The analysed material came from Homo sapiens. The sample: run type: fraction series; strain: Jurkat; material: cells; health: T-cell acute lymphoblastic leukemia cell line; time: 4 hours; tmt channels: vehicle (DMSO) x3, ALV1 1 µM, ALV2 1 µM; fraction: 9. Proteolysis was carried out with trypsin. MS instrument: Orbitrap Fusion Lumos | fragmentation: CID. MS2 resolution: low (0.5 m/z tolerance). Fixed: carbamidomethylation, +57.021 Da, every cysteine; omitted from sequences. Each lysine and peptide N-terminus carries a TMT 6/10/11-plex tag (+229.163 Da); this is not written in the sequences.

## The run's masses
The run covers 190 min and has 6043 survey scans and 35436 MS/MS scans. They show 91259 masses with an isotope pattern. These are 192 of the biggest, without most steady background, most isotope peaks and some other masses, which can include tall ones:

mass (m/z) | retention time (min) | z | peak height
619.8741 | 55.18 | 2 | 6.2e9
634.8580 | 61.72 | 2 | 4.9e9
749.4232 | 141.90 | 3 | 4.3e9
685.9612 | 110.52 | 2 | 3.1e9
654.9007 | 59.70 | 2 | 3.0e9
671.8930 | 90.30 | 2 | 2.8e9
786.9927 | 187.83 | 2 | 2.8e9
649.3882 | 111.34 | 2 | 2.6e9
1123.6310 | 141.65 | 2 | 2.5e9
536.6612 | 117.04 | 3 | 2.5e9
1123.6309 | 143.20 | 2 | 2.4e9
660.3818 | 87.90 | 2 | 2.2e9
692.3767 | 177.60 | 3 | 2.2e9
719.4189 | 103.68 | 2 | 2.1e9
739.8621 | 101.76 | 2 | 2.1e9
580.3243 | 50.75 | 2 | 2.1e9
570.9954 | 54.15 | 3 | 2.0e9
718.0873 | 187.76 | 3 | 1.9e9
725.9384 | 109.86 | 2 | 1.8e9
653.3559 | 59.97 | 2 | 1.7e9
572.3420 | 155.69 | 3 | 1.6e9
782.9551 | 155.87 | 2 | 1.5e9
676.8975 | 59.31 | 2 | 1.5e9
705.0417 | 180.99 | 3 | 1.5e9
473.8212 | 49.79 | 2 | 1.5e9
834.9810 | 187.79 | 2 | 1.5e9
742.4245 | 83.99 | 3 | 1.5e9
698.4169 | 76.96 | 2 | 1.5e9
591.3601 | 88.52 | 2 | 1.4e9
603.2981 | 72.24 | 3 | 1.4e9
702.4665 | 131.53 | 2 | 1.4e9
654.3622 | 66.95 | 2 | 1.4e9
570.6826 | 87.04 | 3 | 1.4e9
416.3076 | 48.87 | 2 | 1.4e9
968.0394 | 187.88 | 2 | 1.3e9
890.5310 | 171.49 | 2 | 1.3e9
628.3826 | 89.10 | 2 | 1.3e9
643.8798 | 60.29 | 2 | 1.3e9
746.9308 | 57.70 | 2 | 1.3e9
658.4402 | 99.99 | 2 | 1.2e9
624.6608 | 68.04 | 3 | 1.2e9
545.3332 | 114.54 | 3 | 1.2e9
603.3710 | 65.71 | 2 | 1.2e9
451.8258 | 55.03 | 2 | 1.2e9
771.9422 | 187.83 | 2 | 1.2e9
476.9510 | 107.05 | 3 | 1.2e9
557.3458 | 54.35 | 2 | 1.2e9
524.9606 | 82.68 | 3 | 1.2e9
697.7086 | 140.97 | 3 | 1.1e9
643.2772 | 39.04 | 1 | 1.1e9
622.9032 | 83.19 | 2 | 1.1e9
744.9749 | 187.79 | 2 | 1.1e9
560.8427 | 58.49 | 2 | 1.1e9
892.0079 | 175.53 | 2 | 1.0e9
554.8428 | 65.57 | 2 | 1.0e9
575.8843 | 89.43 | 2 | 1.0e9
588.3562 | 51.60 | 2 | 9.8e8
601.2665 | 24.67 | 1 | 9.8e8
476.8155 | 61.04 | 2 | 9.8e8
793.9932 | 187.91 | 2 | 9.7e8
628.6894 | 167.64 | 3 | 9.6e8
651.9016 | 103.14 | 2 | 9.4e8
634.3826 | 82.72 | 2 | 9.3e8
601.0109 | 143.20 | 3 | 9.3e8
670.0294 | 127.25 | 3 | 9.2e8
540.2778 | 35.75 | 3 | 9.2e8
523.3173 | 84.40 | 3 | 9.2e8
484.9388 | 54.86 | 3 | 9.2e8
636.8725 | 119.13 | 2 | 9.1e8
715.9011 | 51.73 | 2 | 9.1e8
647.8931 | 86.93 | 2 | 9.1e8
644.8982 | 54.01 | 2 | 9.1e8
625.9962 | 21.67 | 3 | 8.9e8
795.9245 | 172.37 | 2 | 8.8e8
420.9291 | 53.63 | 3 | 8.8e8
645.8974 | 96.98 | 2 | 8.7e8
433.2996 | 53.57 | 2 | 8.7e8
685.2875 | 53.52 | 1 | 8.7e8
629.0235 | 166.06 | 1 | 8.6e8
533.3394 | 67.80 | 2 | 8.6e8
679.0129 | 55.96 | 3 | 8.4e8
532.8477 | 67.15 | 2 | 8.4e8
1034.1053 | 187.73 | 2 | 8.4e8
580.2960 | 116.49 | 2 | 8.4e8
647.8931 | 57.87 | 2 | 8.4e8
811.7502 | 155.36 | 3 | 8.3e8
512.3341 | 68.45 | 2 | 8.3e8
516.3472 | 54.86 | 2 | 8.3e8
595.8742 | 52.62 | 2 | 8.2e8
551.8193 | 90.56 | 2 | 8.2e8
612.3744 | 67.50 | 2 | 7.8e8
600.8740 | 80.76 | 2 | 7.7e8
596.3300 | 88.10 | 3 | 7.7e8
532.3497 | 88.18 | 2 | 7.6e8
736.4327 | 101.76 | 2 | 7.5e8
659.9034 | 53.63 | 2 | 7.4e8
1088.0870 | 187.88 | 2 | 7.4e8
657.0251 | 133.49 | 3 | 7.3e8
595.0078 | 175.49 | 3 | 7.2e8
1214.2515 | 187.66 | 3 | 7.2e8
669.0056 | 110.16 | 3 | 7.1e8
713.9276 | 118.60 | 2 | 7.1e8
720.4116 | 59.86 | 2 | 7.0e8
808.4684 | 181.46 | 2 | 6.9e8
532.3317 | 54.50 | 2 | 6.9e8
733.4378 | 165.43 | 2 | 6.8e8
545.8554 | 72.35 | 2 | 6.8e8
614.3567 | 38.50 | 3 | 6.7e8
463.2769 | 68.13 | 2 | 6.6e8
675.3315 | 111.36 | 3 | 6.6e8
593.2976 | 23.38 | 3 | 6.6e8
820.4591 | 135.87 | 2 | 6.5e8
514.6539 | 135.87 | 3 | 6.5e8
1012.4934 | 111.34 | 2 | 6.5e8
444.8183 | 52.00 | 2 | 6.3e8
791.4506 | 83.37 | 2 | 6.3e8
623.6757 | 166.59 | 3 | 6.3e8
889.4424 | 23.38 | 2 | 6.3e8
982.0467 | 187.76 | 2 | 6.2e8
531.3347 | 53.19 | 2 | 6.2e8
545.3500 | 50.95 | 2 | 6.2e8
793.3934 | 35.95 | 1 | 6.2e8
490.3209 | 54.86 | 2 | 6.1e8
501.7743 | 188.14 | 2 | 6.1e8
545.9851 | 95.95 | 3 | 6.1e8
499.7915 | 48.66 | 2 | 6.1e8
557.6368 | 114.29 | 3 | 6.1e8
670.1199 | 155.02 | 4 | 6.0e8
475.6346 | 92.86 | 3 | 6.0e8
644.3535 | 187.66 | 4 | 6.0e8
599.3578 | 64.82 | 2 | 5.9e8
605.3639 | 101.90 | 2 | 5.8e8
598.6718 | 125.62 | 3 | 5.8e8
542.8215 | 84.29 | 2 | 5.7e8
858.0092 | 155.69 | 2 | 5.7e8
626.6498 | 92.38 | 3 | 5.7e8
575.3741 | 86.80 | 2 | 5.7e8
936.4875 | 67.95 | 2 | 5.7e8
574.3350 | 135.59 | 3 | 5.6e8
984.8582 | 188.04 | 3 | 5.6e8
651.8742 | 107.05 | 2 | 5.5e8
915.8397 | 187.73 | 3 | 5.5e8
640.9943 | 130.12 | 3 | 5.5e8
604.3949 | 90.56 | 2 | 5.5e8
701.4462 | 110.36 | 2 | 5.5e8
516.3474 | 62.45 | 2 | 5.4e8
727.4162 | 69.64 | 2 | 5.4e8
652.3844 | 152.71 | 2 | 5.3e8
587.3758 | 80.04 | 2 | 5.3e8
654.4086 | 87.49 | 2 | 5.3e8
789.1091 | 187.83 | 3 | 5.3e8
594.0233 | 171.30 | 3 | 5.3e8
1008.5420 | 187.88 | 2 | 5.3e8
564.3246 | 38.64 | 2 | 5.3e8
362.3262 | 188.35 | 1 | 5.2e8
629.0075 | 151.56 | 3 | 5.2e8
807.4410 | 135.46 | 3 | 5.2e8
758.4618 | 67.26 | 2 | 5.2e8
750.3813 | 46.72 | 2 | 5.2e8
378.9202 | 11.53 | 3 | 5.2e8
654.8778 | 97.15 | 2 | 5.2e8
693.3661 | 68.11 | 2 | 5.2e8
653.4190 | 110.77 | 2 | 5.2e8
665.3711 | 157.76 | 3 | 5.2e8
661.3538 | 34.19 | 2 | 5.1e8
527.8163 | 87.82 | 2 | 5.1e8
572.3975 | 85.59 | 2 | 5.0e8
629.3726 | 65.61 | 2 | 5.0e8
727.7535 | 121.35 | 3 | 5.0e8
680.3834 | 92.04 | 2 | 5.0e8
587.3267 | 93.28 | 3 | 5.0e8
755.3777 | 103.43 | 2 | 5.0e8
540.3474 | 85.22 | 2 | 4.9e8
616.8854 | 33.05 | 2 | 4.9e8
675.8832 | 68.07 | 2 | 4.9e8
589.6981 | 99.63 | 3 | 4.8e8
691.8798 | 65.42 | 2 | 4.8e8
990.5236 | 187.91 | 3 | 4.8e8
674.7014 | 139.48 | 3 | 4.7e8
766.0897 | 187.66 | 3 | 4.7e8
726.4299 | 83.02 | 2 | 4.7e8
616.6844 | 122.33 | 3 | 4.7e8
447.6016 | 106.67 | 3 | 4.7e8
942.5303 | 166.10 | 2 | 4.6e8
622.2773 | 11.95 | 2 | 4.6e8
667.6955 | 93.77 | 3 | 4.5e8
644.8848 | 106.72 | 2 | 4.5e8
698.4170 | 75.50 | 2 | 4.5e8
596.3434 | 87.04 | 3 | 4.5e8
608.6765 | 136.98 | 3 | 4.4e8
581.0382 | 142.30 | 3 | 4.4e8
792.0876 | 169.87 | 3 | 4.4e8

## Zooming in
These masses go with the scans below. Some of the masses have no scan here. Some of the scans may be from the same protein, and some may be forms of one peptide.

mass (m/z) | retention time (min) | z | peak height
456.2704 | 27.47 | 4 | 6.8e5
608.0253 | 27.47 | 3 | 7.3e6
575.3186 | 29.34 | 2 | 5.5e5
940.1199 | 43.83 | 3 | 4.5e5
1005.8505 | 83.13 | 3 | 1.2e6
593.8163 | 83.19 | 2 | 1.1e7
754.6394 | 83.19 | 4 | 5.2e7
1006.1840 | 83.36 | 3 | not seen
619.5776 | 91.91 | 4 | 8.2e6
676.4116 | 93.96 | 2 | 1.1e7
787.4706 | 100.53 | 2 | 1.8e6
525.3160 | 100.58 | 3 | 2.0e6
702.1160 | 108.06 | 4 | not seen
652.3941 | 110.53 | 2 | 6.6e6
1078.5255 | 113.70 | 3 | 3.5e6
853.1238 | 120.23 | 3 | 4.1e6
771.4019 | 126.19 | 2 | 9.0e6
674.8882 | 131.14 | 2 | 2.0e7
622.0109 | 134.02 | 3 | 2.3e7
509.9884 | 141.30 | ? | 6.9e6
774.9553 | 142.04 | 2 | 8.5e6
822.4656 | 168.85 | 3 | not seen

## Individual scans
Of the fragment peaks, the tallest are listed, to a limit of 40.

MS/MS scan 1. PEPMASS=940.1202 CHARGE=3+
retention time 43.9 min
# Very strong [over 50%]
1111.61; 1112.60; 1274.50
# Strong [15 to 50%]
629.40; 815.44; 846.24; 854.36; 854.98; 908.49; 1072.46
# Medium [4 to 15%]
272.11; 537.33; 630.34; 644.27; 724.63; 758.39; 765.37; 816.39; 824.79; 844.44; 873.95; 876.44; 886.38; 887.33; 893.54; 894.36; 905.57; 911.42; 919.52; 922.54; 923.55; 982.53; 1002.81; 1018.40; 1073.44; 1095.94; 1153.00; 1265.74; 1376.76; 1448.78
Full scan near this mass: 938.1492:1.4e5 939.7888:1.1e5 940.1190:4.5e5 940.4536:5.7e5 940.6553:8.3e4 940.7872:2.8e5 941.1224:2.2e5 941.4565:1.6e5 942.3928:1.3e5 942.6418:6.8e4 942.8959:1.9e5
Interpreted peaks:
| m/z | ion |
|---|---|
| 1111.61 | b9 |
| 1112.60 | b9 isotope |
| 1274.50 | b24++ |
| 629.40 | b4 |
| 815.44 | y7 |
| 854.36 | y17++ |
| 1072.46 | y10 |
| 816.39 | y7 isotope |
| 724.63 | b13++ |
| 758.39 | y6 |
| 1002.81 | b19++ |
| 911.42 | b7 |
| 1153.00 | b22++ |
| 765.37 | b6-H2O |
| 893.54 | b7-H2O |
| 873.95 | b16++ |
| 886.38 | y8 |
| 1376.76 | b12 |
| 1018.40 | y20++ |
| 982.53 | b8 |
| 644.27 | y5 |
| 272.11 | y2 |
| 630.34 | b4 isotope |
| 1073.44 | y10 isotope |
Proposed peptide: AQEAPGQAEPPAAAEVQ(deam)GAGNENEPR [70%] or AQEAPGQAEPPAAAEVQGAGN(deam)ENEPR [15%] or something unlisted [15%]
Source protein: Na(+)/H(+) exchange regulatory cofactor NHE-RF1 (NHERF1, O14745)

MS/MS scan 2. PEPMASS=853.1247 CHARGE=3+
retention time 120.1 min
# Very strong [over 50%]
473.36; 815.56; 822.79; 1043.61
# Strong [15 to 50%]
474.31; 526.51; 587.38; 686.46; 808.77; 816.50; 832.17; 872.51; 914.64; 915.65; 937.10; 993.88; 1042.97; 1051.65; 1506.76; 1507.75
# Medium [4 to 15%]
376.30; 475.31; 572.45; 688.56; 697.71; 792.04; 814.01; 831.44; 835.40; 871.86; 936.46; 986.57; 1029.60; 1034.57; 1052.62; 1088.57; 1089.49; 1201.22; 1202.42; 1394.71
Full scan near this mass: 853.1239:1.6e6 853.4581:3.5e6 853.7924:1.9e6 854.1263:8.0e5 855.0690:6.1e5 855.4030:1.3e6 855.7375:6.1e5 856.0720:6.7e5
Interpreted peaks:
| m/z | ion |
|---|---|
| 473.36 | y2 |
| 822.79 | b13++ |
| 815.56 | y5 |
| 993.88 | b16++ |
| 1042.97 | b17++ or y17++ |
| 914.64 | y6 |
| 816.50 | y5 isotope |
| 872.51 | b6 |
| 1506.76 | b12 |
| 526.51 | y7++ |
| 686.46 | y4 |
| 587.38 | b3 |
| 915.65 | y6 isotope |
| 1051.65 | y7 |
| 572.45 | y3 |
| 697.71 | b11++ |
| 376.30 | y1 |
| 1052.62 | y7 isotope |
| 1088.57 | b8 |
| 936.46 | b15++ |
| 1089.49 | b8 isotope |
| 871.86 | b14++ |
| 688.56 | b11-H2O++ |
Proposed peptide: EDLPTSSETFGLHVENVPK [99%]
Source protein: PHD finger protein 20-like protein 1 (PHF20L1, A8MW92)

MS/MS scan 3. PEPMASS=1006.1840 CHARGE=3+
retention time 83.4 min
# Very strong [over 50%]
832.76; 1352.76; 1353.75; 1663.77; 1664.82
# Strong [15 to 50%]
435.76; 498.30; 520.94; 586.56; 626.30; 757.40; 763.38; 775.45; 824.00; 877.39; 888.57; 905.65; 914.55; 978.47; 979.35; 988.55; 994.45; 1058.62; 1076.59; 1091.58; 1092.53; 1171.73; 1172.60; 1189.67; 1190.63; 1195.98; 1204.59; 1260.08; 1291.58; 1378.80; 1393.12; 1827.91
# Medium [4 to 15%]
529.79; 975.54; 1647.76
Interpreted peaks:
| m/z | ion |
|---|---|
| 1352.76 | b10 |
| 832.76 | y15++ |
| 1353.75 | b10 isotope |
| 1664.82 | y15 isotope |
| 1663.77 | y15 |
| 1189.67 | b9 |
| 1058.62 | b8-H2O |
| 1393.12 | b23++ |
| 978.47 | y8 |
| 1091.58 | y9 |
| 1171.73 | y21++ or b9-H2O |
| 888.57 | b6 |
| 1260.08 | b21++ |
| 763.38 | y6 |
| 1190.63 | b9 isotope |
| 775.45 | b5 |
| 757.40 | b5-H2O |
| 1291.58 | y11 |
| 979.35 | y8 isotope |
| 626.30 | y5 |
| 1092.53 | y9 isotope |
| 1378.80 | y12 |
| 1195.98 | b20++ |
| 498.30 | y4 |
| 1076.59 | b8 |
| 877.39 | y7 |
| 1204.59 | y10 |
| 975.54 | b7 |
Proposed peptide: QQSTTLSTLYPSTSSLLTNHQHEGR isolated at M+1 [90%] or QQSTTLSTLYPSTSSLLTN(deam)HQHEGR [5%]
Source protein: Signal transducing adapter molecule 1 (STAM, Q92783)

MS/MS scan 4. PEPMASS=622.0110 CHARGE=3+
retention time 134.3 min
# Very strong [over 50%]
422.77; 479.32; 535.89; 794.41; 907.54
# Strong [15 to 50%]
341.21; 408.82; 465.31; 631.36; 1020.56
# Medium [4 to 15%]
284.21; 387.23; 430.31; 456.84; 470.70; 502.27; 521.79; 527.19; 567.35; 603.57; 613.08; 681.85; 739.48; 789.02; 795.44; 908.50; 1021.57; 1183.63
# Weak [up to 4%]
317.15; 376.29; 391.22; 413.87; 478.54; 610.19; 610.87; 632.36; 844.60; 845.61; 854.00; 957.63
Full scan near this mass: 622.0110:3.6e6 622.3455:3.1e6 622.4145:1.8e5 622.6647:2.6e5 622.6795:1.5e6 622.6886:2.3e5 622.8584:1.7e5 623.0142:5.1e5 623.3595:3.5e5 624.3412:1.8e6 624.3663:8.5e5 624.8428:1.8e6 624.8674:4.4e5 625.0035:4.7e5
Interpreted peaks:
| m/z | ion |
|---|---|
| 422.77 | b5++ |
| 479.32 | b6++ |
| 535.89 | b7++ |
| 794.41 | y6 |
| 907.54 | y7 |
| 341.21 | b4++ |
| 1020.56 | y8 |
| 631.36 | y5 |
| 567.35 | b3 |
| 739.48 | b10++ |
| 470.70 | b6-H2O++ or b6-NH3++ |
| 681.85 | b9++ |
| 908.50 | y7 isotope |
| 502.27 | y4 |
| 387.23 | y3 |
| 795.44 | y6 isotope |
| 284.21 | b3++ |
| 789.02 | b11++ |
| 430.31 | b2 |
| 1183.63 | y9 |
| 1021.57 | y8 isotope |
| 957.63 | b6 |
| 845.61 | b12++ |
| 632.36 | y5 isotope |
| 844.60 | b5 |
| 317.15 | b1 |
Proposed peptide: SLHNYLLYEDVLR [99%]
Source protein: Ankyrin repeat and SOCS box protein 3 (ASB3, Q9Y575)

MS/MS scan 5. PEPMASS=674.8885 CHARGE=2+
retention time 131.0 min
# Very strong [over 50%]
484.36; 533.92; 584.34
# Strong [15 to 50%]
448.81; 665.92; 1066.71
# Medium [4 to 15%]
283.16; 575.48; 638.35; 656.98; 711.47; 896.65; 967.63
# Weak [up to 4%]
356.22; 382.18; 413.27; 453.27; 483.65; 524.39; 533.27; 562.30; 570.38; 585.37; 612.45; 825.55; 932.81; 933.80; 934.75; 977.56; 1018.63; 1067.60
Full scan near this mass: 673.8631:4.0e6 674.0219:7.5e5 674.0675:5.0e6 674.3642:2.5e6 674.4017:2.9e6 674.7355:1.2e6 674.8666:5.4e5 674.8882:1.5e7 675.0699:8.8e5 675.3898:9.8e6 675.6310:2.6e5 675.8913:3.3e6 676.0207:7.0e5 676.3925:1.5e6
Interpreted peaks:
| m/z | ion |
|---|---|
| 584.34 | a4 |
| 1066.71 | b9 |
| 665.92 | precursor-H2O++ |
| 283.16 | y2 |
| 967.63 | b8 |
| 711.47 | b5 |
| 896.65 | b7 |
| 638.35 | y6 |
| 382.18 | y3 |
| 1018.63 | y10 |
| 825.55 | b6 |
| 1067.60 | b9 isotope |
| 612.45 | b4 |
| 453.27 | y4 |
Proposed peptide: TPALVNAAVTY [99%]
Source protein: ATP synthase F(0) complex subunit g, mitochondrial (ATP5MG, O75964) (or a close relative)

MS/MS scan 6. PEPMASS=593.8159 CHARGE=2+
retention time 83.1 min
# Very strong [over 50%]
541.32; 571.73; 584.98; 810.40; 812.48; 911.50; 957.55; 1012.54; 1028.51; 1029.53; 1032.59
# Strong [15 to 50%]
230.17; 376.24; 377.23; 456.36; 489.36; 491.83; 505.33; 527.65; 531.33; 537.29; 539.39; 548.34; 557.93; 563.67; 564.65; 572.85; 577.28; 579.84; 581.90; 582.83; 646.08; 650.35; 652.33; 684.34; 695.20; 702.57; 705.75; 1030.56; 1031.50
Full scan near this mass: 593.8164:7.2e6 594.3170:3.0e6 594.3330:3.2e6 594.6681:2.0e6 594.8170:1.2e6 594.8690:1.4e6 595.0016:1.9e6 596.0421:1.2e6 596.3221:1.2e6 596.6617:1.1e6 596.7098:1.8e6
Interpreted peaks:
| m/z | ion |
|---|---|
| 584.98 | precursor-H2O++ |
| 812.48 | b4 |
| 911.50 | b5 |
| 1012.54 | b6 |
| 810.40 | y6 |
| 537.29 | b2 |
| 684.34 | b3 |
| 650.35 | y5 |
| 377.23 | b1 |
Proposed peptide: FCFQVTR [99%]
Source protein: Ankyrin repeat and SOCS box protein 6 (ASB6, Q9NWX5)

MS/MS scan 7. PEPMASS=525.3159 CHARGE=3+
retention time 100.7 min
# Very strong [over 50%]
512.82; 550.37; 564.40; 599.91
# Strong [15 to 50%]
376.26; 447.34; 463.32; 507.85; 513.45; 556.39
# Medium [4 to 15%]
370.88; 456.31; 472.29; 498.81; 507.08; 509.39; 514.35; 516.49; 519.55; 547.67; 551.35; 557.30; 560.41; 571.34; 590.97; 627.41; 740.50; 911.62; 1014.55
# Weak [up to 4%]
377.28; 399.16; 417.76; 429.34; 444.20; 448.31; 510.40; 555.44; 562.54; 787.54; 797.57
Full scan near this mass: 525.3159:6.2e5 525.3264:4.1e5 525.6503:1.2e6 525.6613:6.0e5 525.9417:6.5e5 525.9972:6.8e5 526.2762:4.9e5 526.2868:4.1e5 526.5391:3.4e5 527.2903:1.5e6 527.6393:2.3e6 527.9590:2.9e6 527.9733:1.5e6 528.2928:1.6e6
Interpreted peaks:
| m/z | ion |
|---|---|
| 599.91 | b10++ |
| 564.40 | b9++ |
| 447.34 | y2 |
| 376.26 | y1 |
| 507.85 | b8++ |
| 463.32 | b7-H2O++ |
| 590.97 | b10-H2O++ |
| 519.55 | precursor-H2O+++ |
| 560.41 | y3 |
| 498.81 | b8-H2O++ |
| 571.34 | b3 |
| 1014.55 | b8 |
| 472.29 | b7++ |
| 448.31 | y2 isotope |
| 555.44 | b9-H2O++ |
| 429.34 | y2-H2O |
Proposed peptide: NNLSLGDALAK [90%]
Source protein: Patatin-like phospholipase domain-containing protein 2 (PNPLA2, Q96AD5)

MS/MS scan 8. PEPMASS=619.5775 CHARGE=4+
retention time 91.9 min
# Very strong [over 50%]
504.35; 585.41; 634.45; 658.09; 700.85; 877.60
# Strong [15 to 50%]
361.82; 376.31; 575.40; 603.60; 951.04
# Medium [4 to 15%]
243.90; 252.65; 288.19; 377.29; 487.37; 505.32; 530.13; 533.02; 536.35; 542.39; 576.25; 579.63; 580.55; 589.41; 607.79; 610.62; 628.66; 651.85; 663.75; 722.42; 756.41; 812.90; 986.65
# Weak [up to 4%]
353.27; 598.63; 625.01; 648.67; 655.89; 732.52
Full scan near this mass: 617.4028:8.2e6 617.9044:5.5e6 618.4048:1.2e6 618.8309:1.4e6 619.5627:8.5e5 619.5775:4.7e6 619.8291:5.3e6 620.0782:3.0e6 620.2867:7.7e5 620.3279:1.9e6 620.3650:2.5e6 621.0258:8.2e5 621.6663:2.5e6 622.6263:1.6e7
Interpreted peaks:
| m/z | ion |
|---|---|
| 658.09 | b15+++ |
| 634.45 | b14+++ |
| 585.41 | b13+++ |
| 877.60 | b13++ |
| 700.85 | b16+++ |
| 504.35 | y2 |
| 376.31 | y1 |
| 575.40 | y3 |
| 951.04 | b14++ |
| 361.82 | y4++ |
| 986.65 | b15++ |
| 722.42 | y4 |
| 542.39 | b12+++ |
| 505.32 | y2 isotope |
| 812.90 | b12++ |
| 576.25 | y3 isotope |
| 288.19 | y3++ |
| 377.29 | y1 isotope |
| 487.37 | y2-NH3 |
| 756.41 | b11++ |
| 252.65 | y2++ |
| 655.89 | b9++ |
Proposed peptide: VFCGHEHTLSNLEFAQK [90%]
Source protein: Hydroxyacylglutathione hydrolase-like protein (HAGHL, Q6PII5)

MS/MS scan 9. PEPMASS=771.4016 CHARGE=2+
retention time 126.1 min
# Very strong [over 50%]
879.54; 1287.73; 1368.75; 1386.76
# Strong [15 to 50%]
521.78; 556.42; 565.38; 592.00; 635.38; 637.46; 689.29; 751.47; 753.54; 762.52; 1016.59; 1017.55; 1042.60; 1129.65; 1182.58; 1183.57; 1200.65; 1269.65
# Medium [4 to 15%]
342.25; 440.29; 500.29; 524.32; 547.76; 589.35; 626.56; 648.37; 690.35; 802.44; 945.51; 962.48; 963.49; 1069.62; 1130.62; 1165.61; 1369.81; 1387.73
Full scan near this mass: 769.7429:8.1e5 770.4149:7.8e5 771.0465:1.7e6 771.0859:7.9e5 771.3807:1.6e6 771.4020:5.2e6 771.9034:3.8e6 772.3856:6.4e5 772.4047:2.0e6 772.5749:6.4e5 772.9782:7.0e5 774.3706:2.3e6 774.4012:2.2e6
Interpreted peaks:
| m/z | ion |
|---|---|
| 1368.75 | b10-H2O |
| 1386.76 | b10 |
| 879.54 | b5 |
| 1287.73 | b9 |
| 1042.60 | b6 |
| 762.52 | precursor-H2O++ |
| 1129.65 | b7 |
| 1200.65 | b8 |
| 1269.65 | b9-H2O |
| 1183.57 | b8-NH3 |
| 637.46 | b3 |
| 1182.58 | b8-H2O |
| 751.47 | b4 |
| 524.32 | b2 |
| 342.25 | y3 |
| 500.29 | y5 |
| 1130.62 | b7 isotope |
| 1165.61 | y10 |
| 1369.81 | b10-H2O isotope |
| 1387.73 | b10 isotope |
Proposed peptide: FFLNQYSASVH [99%]
Source protein: Acidic fibroblast growth factor intracellular-binding protein (FIBP, O43427)

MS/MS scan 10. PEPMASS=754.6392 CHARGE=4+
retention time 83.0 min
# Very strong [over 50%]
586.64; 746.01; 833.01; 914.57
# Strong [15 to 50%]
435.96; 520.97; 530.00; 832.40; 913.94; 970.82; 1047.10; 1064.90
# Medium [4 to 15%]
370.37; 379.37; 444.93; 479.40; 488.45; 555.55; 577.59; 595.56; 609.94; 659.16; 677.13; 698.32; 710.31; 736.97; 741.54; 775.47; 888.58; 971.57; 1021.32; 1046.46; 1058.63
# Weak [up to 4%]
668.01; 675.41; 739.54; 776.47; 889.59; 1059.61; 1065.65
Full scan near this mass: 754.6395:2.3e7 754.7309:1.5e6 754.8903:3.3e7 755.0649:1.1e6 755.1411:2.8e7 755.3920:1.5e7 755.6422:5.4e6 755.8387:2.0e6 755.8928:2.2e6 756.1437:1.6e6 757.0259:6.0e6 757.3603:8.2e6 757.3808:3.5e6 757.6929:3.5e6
Interpreted peaks:
| m/z | ion |
|---|---|
| 832.40 | y15++ |
| 913.94 | y16++ |
| 970.82 | y17++ |
| 1064.90 | y19++ |
| 1021.32 | y18++ |
| 444.93 | b6++ |
| 677.13 | b10++ |
| 595.56 | b9++ |
| 555.55 | y15+++ |
| 775.47 | b5 |
| 888.58 | b6 |
| 1058.63 | b8-H2O |
| 776.47 | b5 isotope |
| 889.59 | b6 isotope |
Proposed peptide: QQSTTLSTLYPSTSSLLTNHQHEGR [90%]
Source protein: Signal transducing adapter molecule 1 (STAM, Q92783)

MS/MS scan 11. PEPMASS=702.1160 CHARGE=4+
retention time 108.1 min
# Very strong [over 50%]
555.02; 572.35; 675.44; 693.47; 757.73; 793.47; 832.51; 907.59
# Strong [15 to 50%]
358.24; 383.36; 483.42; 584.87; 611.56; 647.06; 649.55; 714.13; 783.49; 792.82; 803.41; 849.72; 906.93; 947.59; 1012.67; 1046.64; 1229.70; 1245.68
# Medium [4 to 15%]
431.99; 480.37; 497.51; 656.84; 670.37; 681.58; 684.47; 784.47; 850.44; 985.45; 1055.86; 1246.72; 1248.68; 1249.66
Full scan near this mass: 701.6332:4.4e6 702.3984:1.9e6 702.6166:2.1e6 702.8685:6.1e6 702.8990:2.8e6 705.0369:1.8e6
Interpreted peaks:
| m/z | ion |
|---|---|
| 757.73 | y12++ |
| 555.02 | b8++ |
| 675.44 | y17+++ |
| 611.56 | b9++ |
| 647.06 | b10++ |
| 1046.64 | y18-H2O++ |
| 849.72 | y14++ |
| 783.49 | b5 |
| 792.82 | y13++ |
| 584.87 | y9++ |
| 649.55 | y10++ |
| 906.93 | y15++ |
| 714.13 | y11++ |
| 1055.86 | y18++ |
| 784.47 | b5 isotope |
| 497.51 | b7++ |
| 681.58 | b11-H2O++ |
| 480.37 | b2 |
Proposed peptide: IHESSPLDLASEEPERLPCLQR [99%]
Source protein: Ankyrin repeat and SOCS box protein 6 (ASB6, Q9NWX5)

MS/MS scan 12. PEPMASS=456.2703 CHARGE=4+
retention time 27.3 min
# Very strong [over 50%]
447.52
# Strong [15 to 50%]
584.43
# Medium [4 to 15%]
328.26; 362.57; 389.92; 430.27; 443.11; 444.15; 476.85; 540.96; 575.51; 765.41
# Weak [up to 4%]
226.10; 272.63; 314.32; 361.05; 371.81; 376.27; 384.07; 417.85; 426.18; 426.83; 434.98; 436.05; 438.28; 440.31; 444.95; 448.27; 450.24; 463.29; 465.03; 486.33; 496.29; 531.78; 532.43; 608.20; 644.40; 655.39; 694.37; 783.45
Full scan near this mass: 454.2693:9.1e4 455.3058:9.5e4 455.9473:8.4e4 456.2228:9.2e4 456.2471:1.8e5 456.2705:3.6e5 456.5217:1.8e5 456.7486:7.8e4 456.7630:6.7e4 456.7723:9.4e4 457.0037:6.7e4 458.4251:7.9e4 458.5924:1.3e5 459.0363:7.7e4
Interpreted peaks:
| m/z | ion |
|---|---|
| 584.43 | y8++ |
| 430.27 | b2 |
| 476.85 | y6++ |
| 540.96 | y7++ |
| 376.27 | y1 |
| 486.33 | b7++ |
| 496.29 | y2-NH3 |
Proposed peptide: TVPQSQTQPLHK [99%]
Source protein: RNA-binding protein 33 (RBM33, Q96EV2)

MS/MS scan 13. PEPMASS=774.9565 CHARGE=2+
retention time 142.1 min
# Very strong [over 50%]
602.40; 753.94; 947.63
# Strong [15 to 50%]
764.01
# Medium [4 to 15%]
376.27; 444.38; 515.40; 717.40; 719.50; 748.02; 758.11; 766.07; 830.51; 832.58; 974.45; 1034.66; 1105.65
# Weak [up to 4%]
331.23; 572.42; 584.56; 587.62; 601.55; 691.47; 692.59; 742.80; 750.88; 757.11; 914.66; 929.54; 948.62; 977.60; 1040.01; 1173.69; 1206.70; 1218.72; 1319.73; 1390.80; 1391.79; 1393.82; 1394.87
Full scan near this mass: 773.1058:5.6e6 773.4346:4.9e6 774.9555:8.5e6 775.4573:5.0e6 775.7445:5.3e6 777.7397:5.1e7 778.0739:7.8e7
Interpreted peaks:
| m/z | ion |
|---|---|
| 602.40 | y3 |
| 947.63 | b7 |
| 376.27 | y1 |
| 766.07 | precursor-H2O++ |
| 832.58 | b6 |
| 719.50 | b5 |
| 1034.66 | y7 |
| 515.40 | b3 |
| 1105.65 | y8 |
| 444.38 | b2 |
| 830.51 | y5 |
| 717.40 | y4 |
| 948.62 | b7 isotope |
| 572.42 | b4 |
| 1173.69 | b9 |
| 1218.72 | y9 |
| 331.23 | b1 |
| 691.47 | a5 |
| 977.60 | y6 |
| 929.54 | b7-H2O |
Proposed peptide: TIAGFLDPEK [99%]
Source protein: RNA polymerase II subunit A C-terminal domain phosphatase (CTDP1, Q9Y5B0)

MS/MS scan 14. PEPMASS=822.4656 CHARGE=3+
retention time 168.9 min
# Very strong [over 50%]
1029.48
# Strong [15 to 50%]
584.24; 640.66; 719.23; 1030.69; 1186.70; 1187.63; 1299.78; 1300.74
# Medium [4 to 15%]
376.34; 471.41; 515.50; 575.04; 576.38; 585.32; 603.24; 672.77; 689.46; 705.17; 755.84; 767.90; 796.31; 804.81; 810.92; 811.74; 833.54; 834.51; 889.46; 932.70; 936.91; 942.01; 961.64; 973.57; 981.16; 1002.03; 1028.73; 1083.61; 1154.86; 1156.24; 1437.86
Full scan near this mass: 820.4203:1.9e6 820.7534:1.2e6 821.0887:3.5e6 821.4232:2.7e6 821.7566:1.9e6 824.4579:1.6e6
Interpreted peaks:
| m/z | ion |
|---|---|
| 1029.48 | y8 |
| 719.23 | b10++ |
| 1186.70 | b8 |
| 1187.63 | b8 isotope |
| 1299.78 | b9 |
| 584.24 | y9++ or b3 |
| 640.66 | y10++ |
| 515.50 | y8++ |
| 575.04 | y9-H2O++ |
| 833.54 | y6 |
| 576.38 | y3 |
| 767.90 | b11++ |
| 932.70 | y7 |
| 471.41 | b2 |
| 376.34 | y1 |
| 689.46 | y4 |
| 981.16 | b16++ |
Proposed peptide: LQLPENFDIHPVGSLAEK [99%]
Source protein: Ankyrin repeat and SOCS box protein 6 (ASB6, Q9NWX5)

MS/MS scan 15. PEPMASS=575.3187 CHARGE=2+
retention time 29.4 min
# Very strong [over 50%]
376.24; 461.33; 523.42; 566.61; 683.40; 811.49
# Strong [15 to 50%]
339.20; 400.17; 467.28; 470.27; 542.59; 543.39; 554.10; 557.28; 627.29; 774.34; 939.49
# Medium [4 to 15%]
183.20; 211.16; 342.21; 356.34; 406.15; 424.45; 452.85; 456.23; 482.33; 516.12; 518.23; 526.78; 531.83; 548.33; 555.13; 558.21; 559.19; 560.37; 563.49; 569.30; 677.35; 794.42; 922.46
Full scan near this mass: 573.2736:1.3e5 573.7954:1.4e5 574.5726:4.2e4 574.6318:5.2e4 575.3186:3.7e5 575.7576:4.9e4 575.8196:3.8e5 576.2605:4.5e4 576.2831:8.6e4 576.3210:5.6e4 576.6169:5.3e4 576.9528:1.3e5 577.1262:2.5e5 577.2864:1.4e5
Interpreted peaks: -
Proposed peptide: none found

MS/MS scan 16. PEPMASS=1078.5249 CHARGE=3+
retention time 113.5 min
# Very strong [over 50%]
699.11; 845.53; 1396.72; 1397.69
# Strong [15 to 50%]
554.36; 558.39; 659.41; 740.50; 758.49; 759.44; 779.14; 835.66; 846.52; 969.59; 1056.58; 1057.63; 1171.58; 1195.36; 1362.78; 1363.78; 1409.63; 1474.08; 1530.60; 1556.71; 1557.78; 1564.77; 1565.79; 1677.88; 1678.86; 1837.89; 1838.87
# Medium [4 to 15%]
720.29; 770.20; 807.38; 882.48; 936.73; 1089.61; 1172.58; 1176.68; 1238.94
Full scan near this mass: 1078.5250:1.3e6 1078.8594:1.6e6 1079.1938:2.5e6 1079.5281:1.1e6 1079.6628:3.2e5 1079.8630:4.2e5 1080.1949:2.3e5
Interpreted peaks:
| m/z | ion |
|---|---|
| 1396.72 | y12 |
| 1397.69 | y12 isotope |
| 845.53 | b6 |
| 699.11 | y12++ |
| 758.49 | b5 |
| 1556.71 | y13 |
| 1557.78 | y13 isotope |
| 1838.87 | b15 isotope |
| 1056.58 | y9 |
| 554.36 | y4 |
| 1677.88 | b14 |
| 1565.79 | b13 isotope |
| 779.14 | y13++ |
| 1837.89 | b15 |
| 1678.86 | b14 isotope |
| 1564.77 | b13 |
| 1409.63 | b24++ |
| 846.52 | b6 isotope |
| 1530.60 | b26++ |
| 1474.08 | b25++ |
| 1195.36 | y21++ |
| 558.39 | b3 |
| 759.44 | b5 isotope |
| 1171.58 | y10 |
| 1057.63 | y9 isotope |
| 835.66 | y14++ |
| 740.50 | b5-H2O |
| 1363.78 | b11 isotope |
| 1362.78 | b11 |
| 969.59 | y8 |
| 659.41 | b4 |
| 1089.61 | b8 |
| 1176.68 | b9 |
| 1172.58 | y10 isotope |
| 882.48 | y7 |
| 1238.94 | y22++ |
| 936.73 | y16++ |
Proposed peptide: NTITVSPFSGESDICPQDSSTNIHELR [99%]
Source protein: Patatin-like phospholipase domain-containing protein 2 (PNPLA2, Q96AD5)

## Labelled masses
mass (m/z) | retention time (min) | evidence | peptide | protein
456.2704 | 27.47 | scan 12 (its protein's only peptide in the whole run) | TVPQSQTQPLHK | RBM33 (rests on one peptide)
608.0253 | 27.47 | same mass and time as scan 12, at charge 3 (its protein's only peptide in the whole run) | TVPQSQTQPLHK | RBM33 (rests on one peptide)
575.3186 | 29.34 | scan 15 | not assigned | -
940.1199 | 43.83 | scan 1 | AQEAPGQAEPPAAAEVQ(deam)GAGNENEPR (site uncertain) | NHERF1
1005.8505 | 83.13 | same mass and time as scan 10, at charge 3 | QQSTTLSTLYPSTSSLLTNHQHEGR | STAM
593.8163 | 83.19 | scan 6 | FCFQVTR | ASB6
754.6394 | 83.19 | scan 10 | QQSTTLSTLYPSTSSLLTNHQHEGR | STAM
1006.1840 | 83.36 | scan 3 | QQSTTLSTLYPSTSSLLTNHQHEGR isolated at M+1 | STAM
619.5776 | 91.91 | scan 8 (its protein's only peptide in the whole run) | VFCGHEHTLSNLEFAQK | HAGHL (rests on one peptide)
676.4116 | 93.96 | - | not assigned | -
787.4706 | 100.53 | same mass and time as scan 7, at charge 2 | NNLSLGDALAK | PNPLA2
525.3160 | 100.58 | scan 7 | NNLSLGDALAK | PNPLA2
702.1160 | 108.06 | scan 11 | IHESSPLDLASEEPERLPCLQR | ASB6
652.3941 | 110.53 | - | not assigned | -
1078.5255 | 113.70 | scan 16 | NTITVSPFSGESDICPQDSSTNIHELR | PNPLA2
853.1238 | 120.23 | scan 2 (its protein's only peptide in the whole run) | EDLPTSSETFGLHVENVPK | PHF20L1 (rests on one peptide)
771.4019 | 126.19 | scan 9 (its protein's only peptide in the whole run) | FFLNQYSASVH | FIBP (rests on one peptide)
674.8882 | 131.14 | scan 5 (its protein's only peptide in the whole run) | TPALVNAAVTY | ATP5MG (or a close relative) (rests on one peptide)
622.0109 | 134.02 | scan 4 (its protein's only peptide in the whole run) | SLHNYLLYEDVLR | ASB3 (rests on one peptide)
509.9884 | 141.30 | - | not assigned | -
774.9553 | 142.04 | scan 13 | TIAGFLDPEK | CTDP1
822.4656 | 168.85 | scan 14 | LQLPENFDIHPVGSLAEK | ASB6

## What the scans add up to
- Scans 6, 11 and 14: 3 peptides of Ankyrin repeat and SOCS box protein 6 (ASB6, Q9NWX5). These scans cover residues 135-156, 238-244 and 340-357 of its 421 residues.
- Scans 7 and 16: 2 peptides of Patatin-like phospholipase domain-containing protein 2 (PNPLA2, Q96AD5). These scans cover residues 180-206 and 425-435 of its 504 residues.